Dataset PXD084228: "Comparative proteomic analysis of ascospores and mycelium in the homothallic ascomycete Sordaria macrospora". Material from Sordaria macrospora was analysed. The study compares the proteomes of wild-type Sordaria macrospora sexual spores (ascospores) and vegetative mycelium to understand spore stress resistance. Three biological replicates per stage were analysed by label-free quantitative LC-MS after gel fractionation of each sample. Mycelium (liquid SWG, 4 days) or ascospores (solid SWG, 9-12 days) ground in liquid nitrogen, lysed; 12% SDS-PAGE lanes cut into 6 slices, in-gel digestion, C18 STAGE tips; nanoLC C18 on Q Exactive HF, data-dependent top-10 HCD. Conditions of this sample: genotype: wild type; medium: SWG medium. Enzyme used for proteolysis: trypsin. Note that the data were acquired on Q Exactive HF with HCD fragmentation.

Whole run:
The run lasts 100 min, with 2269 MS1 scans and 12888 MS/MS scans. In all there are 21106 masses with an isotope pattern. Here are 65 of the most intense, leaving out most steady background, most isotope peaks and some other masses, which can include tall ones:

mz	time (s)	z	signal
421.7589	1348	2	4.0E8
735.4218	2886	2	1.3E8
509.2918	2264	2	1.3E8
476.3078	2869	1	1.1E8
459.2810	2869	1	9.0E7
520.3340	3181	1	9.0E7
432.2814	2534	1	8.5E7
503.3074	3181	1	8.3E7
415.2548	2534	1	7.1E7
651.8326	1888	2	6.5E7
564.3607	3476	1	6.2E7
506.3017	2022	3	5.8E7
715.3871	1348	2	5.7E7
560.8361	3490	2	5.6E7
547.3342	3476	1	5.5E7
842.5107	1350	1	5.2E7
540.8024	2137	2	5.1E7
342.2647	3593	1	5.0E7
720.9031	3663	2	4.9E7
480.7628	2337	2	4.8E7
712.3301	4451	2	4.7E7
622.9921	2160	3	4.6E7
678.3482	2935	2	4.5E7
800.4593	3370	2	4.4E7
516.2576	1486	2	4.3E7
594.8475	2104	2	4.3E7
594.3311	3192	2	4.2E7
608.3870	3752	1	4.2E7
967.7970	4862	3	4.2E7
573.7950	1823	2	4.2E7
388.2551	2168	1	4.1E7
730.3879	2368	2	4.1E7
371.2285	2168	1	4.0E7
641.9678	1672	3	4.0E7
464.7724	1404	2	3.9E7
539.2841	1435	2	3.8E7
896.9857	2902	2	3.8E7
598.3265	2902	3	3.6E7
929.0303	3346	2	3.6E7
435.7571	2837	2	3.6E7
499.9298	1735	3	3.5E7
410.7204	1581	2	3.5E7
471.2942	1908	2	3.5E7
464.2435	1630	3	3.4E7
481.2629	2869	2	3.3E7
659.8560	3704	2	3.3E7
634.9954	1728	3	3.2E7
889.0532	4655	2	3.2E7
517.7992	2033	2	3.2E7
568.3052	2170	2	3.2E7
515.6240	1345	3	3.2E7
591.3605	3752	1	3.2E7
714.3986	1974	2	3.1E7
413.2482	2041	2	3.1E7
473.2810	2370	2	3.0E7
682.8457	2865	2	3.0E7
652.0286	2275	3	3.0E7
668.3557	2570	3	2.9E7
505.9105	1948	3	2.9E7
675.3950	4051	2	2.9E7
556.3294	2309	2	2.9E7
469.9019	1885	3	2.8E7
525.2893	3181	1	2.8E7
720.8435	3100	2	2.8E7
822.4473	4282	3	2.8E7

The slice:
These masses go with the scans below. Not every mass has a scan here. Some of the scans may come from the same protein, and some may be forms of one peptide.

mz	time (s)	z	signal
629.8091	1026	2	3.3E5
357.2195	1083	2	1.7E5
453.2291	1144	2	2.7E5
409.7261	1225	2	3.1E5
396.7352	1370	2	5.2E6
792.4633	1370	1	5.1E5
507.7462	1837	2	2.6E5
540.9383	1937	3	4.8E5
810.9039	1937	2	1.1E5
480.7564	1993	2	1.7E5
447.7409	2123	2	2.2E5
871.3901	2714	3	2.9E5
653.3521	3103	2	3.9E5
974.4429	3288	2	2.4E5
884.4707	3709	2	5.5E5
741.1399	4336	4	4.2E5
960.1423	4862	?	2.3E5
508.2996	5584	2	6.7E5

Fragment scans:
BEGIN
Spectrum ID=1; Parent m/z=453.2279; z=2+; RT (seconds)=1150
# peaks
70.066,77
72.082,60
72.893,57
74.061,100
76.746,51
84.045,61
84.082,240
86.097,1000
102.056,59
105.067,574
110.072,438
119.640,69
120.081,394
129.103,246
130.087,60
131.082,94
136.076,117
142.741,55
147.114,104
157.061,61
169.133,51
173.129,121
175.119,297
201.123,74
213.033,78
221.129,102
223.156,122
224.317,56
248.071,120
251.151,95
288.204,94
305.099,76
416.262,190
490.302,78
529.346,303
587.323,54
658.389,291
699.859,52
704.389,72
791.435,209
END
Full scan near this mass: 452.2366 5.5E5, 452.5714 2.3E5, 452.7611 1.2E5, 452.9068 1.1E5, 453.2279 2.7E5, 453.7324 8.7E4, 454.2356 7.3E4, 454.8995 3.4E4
Ranked matches:
1. SC[+57.0215]EIQLR, probability 0.90
Protein: Class II aldolase/adducin N-terminal domain-containing protein (SMACR_03147, A0A8S8ZY27)
Labelled peaks: [(86.097, "imm. L/I"), (529.346, "y4"), (175.119, "y1"), (658.389, "y5"), (416.262, "y3"), (248.071, "b2"), (288.204, "y2"), (84.045, "imm. E-H2O"), (102.056, "imm. E")]

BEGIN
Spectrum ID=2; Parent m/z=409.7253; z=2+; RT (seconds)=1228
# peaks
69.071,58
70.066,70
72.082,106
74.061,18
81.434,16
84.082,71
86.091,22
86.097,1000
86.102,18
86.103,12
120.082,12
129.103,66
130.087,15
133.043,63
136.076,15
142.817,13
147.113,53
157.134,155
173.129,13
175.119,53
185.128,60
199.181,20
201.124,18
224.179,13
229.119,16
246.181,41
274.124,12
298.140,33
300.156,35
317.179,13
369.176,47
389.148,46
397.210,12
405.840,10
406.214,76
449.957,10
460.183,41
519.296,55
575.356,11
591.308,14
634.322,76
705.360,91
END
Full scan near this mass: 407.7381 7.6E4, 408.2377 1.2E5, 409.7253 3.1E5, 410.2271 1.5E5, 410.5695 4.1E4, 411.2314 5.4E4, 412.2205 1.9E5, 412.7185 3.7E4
Ranked matches:
1. IADLC[+57.0215]VK, probability 0.99
Protein: Aminotransferase class I/classII large domain-containing protein (SMACR_04085, A0A8S8ZGY7)
Labelled peaks: [(86.097, "imm. L/I"), (157.134, "a2"), (72.082, "imm. V"), (705.360, "y6"), (634.322, "y5"), (406.214, "y3"), (84.082, "imm. K-NH3"), (129.103, "y1-H2O"), (133.043, "imm. C(cam)"), (185.128, "b2"), (519.296, "y4"), (147.113, "y1"), (389.148, "int(DLC[+57.0215])"), (460.183, "int(ADLC[+57.0215])"), (246.181, "y2"), (300.156, "b3"), (201.124, "int(DL-CO)"), (229.119, "int(DL)"), (130.087, "y1-NH3"), (274.124, "int(LC[+57.0215])")]

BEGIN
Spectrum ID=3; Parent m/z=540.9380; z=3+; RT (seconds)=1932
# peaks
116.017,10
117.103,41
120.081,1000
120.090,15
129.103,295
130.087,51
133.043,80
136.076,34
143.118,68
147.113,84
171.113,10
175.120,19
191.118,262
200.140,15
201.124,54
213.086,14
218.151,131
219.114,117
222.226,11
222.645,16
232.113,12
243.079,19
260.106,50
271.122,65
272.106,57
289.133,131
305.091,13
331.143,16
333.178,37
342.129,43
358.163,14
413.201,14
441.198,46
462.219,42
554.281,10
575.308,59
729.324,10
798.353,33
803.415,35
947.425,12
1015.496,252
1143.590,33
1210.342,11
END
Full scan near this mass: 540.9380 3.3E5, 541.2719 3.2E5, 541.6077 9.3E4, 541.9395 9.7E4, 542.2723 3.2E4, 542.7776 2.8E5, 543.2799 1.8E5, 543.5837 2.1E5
Ranked matches:
1. FAVC[+57.0215]KPDEVLEDAK, probability 0.99
Protein: Aminotransferase class I/classII large domain-containing protein (SMACR_04085, A0A8S8ZGY7)
Labelled peaks: [(120.081, "imm. F"), (129.103, "y1-H2O"), (191.118, "a2"), (1015.496, "y9"), (289.133, "int(C[+57.0215]K)"), (218.151, "y2"), (219.114, "b2"), (147.113, "y1"), (133.043, "imm. C(cam)"), (143.118, "int(AV-CO)"), (575.308, "y5"), (201.124, "y2-NH3"), (130.087, "y1-NH3"), (260.106, "int(VC[+57.0215])"), (441.198, "int(PDEV)"), (342.129, "int(PDE)"), (462.219, "y4"), (333.178, "y3"), (803.415, "y7"), (1143.590, "y10"), (331.143, "int(AVC[+57.0215])"), (200.140, "y2-H2O"), (213.086, "int(PD)"), (358.163, "int(LED)"), (232.113, "int(VC[+57.0215]-CO)"), (947.425, "b8"), (171.113, "int(AV)"), (554.281, "int(PDEVL)")]

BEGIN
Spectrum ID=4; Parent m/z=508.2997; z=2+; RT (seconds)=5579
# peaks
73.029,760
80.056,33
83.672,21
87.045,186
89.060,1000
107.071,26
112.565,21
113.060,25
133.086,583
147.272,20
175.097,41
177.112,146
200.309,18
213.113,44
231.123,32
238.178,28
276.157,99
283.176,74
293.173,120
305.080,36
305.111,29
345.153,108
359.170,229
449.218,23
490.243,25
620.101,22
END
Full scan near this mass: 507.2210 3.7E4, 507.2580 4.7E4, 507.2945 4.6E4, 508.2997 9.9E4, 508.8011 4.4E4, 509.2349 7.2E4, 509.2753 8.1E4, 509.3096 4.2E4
Ranked matches: no peptide assigned

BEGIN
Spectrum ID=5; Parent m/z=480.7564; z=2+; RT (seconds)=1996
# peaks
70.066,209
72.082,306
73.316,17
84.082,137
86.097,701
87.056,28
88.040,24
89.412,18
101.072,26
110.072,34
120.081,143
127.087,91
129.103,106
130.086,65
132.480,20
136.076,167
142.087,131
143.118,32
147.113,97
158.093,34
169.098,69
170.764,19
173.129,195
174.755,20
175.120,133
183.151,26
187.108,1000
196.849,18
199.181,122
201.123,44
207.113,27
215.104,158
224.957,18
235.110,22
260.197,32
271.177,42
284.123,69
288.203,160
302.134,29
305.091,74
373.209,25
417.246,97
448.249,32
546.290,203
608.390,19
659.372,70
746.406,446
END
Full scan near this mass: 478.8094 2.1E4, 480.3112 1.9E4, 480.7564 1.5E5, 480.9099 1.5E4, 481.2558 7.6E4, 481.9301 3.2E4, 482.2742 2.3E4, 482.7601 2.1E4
Ranked matches:
1. DVSIEELR, probability 0.99
Protein: Alpha/beta hydrolase fold-3 domain-containing protein (SMACR_08628, A0A8S8ZJM6)
Labelled peaks: [(187.108, "a2"), (86.097, "imm. L/I"), (746.406, "y6"), (72.082, "imm. V"), (546.290, "y4"), (173.129, "int(SI-CO)"), (288.203, "y2"), (215.104, "b2"), (175.120, "y1"), (417.246, "y3"), (659.372, "y5"), (284.123, "b3-H2O"), (201.123, "int(SI)"), (271.177, "y2-NH3"), (158.093, "y1-NH3"), (302.134, "b3"), (88.040, "a1")]

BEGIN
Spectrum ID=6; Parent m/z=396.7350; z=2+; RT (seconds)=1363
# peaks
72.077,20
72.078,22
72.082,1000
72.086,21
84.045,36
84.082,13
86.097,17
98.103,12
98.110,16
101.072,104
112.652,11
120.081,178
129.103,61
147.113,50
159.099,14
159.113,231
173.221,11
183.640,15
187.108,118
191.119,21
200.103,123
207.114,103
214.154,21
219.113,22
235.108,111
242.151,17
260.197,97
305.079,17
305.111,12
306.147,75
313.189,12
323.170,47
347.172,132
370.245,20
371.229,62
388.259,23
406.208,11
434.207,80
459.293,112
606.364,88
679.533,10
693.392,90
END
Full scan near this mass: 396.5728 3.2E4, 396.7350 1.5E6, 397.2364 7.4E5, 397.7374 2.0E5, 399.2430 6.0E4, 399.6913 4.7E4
Ranked matches:
1. VSFAQIK, probability 0.99
Protein: Copper acquisition factor BIM1-like domain-containing protein (SMACR_00537, A0A8S8ZZJ9)
Labelled peaks: [(72.082, "imm. V"), (159.113, "a2"), (120.081, "imm. F"), (347.172, "int(FAQ)"), (200.103, "int(AQ)"), (187.108, "b2"), (459.293, "y4"), (235.108, "int(SF)"), (101.072, "imm. Q"), (207.114, "int(SF-CO)"), (260.197, "y2"), (693.392, "y6"), (606.364, "y5"), (434.207, "int(SFAQ)"), (306.147, "int(SFA)"), (371.229, "y3-NH3"), (129.103, "y1-H2O"), (147.113, "y1"), (84.045, "imm. Q-NH3"), (388.259, "y3"), (219.113, "int(FA)"), (191.119, "int(FA-CO)"), (214.154, "int(QI-CO)"), (370.245, "y3-H2O"), (86.097, "imm. L/I"), (242.151, "int(QI)"), (84.082, "imm. K-NH3"), (313.189, "int(AQI)")]

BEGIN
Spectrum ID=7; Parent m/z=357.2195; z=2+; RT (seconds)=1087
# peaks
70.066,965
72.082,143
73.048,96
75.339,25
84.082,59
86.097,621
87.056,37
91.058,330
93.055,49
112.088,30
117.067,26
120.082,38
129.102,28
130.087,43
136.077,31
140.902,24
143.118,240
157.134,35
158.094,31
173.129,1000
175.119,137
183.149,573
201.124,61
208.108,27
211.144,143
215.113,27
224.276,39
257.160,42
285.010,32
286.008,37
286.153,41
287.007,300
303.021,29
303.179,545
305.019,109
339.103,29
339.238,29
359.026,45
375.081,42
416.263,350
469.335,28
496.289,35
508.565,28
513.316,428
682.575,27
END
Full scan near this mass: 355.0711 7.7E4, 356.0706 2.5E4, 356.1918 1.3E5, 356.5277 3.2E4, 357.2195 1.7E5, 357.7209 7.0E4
Ranked matches:
1. SIPIAGR, probability 0.90
Protein: Actin-related protein 3 (SMACR_02441, A0A8S8ZND9)
Labelled peaks: [(173.129, "a2"), (70.066, "imm. P"), (86.097, "imm. L/I"), (183.149, "int(IP-CO)"), (303.179, "y3"), (513.316, "y5"), (416.263, "y4"), (211.144, "int(IP)"), (175.119, "y1"), (201.124, "b2"), (257.160, "y5²⁺"), (286.153, "y3-NH3"), (496.289, "y5-NH3"), (158.094, "y1-NH3"), (112.088, "imm. R-NH3"), (215.113, "y2-NH3")]

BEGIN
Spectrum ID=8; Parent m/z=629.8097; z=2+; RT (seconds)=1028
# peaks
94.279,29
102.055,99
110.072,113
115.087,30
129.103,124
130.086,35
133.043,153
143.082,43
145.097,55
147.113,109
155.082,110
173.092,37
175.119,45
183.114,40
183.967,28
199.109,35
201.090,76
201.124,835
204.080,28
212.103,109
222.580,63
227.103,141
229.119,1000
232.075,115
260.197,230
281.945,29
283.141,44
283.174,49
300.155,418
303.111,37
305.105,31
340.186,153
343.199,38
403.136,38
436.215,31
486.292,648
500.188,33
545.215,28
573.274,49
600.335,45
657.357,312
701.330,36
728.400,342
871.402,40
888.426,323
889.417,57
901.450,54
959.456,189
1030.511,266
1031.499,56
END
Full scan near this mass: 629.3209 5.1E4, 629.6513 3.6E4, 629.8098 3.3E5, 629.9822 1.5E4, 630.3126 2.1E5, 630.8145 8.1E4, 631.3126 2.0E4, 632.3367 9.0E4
Ranked matches:
1. VEAAC[+57.0215]AGNPELK, probability 0.99
Protein: Class II aldolase/adducin N-terminal domain-containing protein (SMACR_03147, A0A8S8ZY27)
Labelled peaks: [(229.119, "b2"), (201.124, "a2"), (486.292, "y4"), (300.155, "b3"), (728.400, "y7"), (888.426, "y8"), (657.357, "y6"), (260.197, "y2"), (959.456, "y9"), (340.186, "int(PEL)"), (133.043, "imm. C(cam)"), (227.103, "int(PE)"), (129.103, "y1-H2O"), (232.075, "int(AC[+57.0215])"), (147.113, "y1"), (212.103, "int(NP)"), (102.055, "imm. E"), (600.335, "y5"), (143.082, "int(AA)"), (871.402, "y8-NH3"), (303.111, "int(AAC[+57.0215])"), (199.109, "int(PE-CO)"), (130.086, "y1-NH3"), (115.087, "int(AA-CO)"), (204.080, "int(AC[+57.0215]-CO)")]

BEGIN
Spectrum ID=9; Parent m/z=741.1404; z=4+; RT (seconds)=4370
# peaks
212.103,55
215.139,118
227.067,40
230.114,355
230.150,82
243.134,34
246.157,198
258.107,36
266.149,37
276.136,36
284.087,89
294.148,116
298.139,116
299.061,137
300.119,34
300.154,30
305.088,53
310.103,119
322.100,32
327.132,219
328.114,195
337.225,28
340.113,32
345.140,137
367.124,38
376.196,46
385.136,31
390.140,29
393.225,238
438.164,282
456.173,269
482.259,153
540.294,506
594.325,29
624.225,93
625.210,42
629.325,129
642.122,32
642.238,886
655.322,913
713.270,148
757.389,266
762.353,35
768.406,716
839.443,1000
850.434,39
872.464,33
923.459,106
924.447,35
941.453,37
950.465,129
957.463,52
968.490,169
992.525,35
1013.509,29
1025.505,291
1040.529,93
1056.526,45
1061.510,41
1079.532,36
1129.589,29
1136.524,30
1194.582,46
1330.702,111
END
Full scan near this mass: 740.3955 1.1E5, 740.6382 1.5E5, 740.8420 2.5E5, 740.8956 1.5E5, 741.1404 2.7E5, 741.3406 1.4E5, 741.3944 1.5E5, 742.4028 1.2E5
Ranked matches: no reliable match

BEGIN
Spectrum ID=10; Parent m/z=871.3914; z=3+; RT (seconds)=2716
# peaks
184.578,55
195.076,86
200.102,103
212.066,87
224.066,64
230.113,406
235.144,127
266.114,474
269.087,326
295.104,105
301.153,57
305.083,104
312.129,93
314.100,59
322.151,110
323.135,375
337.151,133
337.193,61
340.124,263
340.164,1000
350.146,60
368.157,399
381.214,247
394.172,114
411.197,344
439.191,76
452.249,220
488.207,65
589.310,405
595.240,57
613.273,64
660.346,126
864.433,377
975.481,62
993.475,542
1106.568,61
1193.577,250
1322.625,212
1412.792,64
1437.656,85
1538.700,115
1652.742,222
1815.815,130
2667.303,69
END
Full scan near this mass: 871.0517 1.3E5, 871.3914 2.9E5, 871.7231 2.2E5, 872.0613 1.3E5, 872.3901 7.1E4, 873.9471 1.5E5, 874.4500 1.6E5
Ranked matches: unidentified

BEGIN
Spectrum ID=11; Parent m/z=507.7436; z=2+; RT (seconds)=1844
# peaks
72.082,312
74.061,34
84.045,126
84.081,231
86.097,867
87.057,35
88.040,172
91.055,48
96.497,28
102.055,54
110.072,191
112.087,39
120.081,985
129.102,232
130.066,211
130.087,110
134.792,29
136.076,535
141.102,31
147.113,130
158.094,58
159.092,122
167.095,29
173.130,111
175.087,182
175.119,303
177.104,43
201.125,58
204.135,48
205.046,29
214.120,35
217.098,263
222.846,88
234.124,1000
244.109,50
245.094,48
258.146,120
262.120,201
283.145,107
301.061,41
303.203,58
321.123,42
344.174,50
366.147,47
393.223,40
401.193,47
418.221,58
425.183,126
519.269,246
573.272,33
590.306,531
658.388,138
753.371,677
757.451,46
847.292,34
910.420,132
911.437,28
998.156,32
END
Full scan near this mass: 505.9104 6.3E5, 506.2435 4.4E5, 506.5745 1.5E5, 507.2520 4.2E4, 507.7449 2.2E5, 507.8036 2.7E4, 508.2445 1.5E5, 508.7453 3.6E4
Ranked matches:
1. NFYATGWR, probability 0.99
Protein: Aminotransferase class I/classII large domain-containing protein (SMACR_04085, A0A8S8ZGY7)
Labelled peaks: [(234.124, "a2"), (120.081, "imm. F"), (753.371, "y6"), (136.076, "imm. Y"), (590.306, "y5"), (175.119, "y1"), (519.269, "y4"), (262.120, "b2"), (425.183, "b3"), (159.092, "imm. W"), (158.094, "y1-NH3"), (418.221, "y3"), (344.174, "y2-NH3"), (244.109, "b2-H2O"), (245.094, "b2-NH3"), (401.193, "y3-NH3"), (112.087, "imm. R-NH3"), (87.057, "a1"), (74.061, "imm. T")]

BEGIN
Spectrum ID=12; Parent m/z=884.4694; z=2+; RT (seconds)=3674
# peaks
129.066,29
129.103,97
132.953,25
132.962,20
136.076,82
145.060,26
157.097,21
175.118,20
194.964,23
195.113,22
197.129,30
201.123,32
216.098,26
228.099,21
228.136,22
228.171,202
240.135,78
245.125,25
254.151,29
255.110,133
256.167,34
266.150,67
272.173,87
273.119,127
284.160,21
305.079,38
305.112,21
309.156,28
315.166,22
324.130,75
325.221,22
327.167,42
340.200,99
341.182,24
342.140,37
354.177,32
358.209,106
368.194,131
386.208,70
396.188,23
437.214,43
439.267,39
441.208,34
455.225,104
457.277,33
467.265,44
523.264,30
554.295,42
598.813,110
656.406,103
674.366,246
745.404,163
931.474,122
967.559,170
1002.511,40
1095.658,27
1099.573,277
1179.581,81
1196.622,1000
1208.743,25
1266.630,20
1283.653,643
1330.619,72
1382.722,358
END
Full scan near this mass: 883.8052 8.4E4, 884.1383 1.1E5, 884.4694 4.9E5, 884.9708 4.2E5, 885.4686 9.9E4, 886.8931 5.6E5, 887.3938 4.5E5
Ranked matches:
1. GAGSIVSPPAWAPAFSPR, probability 0.99
Protein: Class II aldolase/adducin N-terminal domain-containing protein (SMACR_03147, A0A8S8ZY27)
Labelled peaks: [(1196.622, "y11"), (1283.653, "y12"), (1382.722, "y13"), (1099.573, "y10"), (674.366, "y6"), (745.404, "y7"), (255.110, "b4-H2O"), (368.194, "b5-H2O"), (273.119, "b4"), (931.474, "y8"), (598.813, "y11²⁺"), (358.209, "a5"), (272.173, "y2"), (1179.581, "y11-NH3"), (240.135, "int(APA)"), (386.208, "b5"), (266.150, "int(PPA)"), (467.265, "b6-H2O"), (554.295, "b7-H2O"), (1002.511, "y9"), (201.123, "int(SI)"), (523.264, "int(PPAWA)"), (129.066, "b2"), (145.060, "int(GS)"), (216.098, "int(AGS)"), (245.125, "a4"), (195.113, "int(PP)"), (284.160, "int(VSP)"), (1266.630, "y12-NH3"), (175.118, "y1")]

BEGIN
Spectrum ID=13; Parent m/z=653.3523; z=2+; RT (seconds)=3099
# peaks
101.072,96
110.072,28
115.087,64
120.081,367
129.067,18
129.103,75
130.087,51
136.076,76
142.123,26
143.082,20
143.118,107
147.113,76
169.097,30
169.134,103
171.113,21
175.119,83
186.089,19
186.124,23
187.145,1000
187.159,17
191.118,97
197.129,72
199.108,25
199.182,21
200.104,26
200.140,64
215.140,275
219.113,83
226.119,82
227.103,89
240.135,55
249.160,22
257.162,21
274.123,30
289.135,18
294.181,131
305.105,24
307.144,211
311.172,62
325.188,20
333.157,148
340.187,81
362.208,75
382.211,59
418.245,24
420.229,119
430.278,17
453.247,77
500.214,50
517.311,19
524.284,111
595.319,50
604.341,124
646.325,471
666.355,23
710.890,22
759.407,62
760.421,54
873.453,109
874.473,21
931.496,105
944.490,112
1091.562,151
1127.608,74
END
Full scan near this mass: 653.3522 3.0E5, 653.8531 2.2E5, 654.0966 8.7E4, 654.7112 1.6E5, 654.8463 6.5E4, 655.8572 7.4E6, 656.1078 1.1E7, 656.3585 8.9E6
Ranked matches:
1. TIFANLPEIC[+57.0215]K, probability 0.99
Protein: Translation initiation factor IF2/IF5 domain-containing protein (SMACR_07512, A0A8S8ZUL0)
Labelled peaks: [(187.145, "a2"), (646.325, "y5"), (120.081, "imm. F"), (215.140, "b2"), (307.144, "y2"), (1091.562, "y9"), (333.157, "int(FAN)"), (420.229, "y3"), (944.490, "y8"), (873.453, "y7"), (191.118, "int(FA-CO)"), (227.103, "int(PE)"), (219.113, "int(FA)"), (340.187, "int(LPE)"), (147.113, "y1"), (129.103, "y1-H2O"), (362.208, "b3"), (197.129, "b2-H2O"), (759.407, "y6"), (130.087, "y1-NH3"), (274.123, "int(IC[+57.0215])"), (199.108, "int(PE-CO)"), (325.188, "int(NLP)"), (186.089, "int(AN)"), (289.135, "y2-H2O")]

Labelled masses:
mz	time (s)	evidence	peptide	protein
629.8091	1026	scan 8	VEAAC[+57.0215]AGNPELK	Class II aldolase/adducin N-terminal domain-containing protein (A0A8S8ZY27)
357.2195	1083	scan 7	SIPIAGR	Actin-related protein 3 (A0A8S8ZND9)
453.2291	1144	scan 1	SC[+57.0215]EIQLR	Class II aldolase/adducin N-terminal domain-containing protein (A0A8S8ZY27)
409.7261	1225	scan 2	IADLC[+57.0215]VK	Aminotransferase class I/classII large domain-containing protein (A0A8S8ZGY7)
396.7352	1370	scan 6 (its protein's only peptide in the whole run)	VSFAQIK	Copper acquisition factor BIM1-like domain-containing protein (A0A8S8ZZJ9) (rests on one peptide)
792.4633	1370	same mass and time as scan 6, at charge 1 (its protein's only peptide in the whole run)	VSFAQIK	Copper acquisition factor BIM1-like domain-containing protein (A0A8S8ZZJ9) (rests on one peptide)
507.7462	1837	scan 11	NFYATGWR	Aminotransferase class I/classII large domain-containing protein (A0A8S8ZGY7)
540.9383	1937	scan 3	FAVC[+57.0215]KPDEVLEDAK	Aminotransferase class I/classII large domain-containing protein (A0A8S8ZGY7)
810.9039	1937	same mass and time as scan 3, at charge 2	FAVC[+57.0215]KPDEVLEDAK	Aminotransferase class I/classII large domain-containing protein (A0A8S8ZGY7)
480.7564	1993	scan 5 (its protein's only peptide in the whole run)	DVSIEELR	Alpha/beta hydrolase fold-3 domain-containing protein (A0A8S8ZJM6) (rests on one peptide)
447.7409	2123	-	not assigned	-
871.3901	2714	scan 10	not assigned	-
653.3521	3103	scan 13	TIFANLPEIC[+57.0215]K	Translation initiation factor IF2/IF5 domain-containing protein (A0A8S8ZUL0)
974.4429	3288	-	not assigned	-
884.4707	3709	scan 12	GAGSIVSPPAWAPAFSPR	Class II aldolase/adducin N-terminal domain-containing protein (A0A8S8ZY27)
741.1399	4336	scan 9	not assigned	-
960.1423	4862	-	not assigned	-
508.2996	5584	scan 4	not assigned	-

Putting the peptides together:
- Scans 1, 8 and 12: 3 peptides of Class II aldolase/adducin N-terminal domain-containing protein (SMACR_03147, A0A8S8ZY27). These scans cover residues 25-42 and 262-280 of its 337 residues.
- Scans 2, 3 and 11: 3 peptides of Aminotransferase class I/classII large domain-containing protein (SMACR_04085, A0A8S8ZGY7). These scans cover residues 245-251, 293-300 and 441-454 of its 466 residues.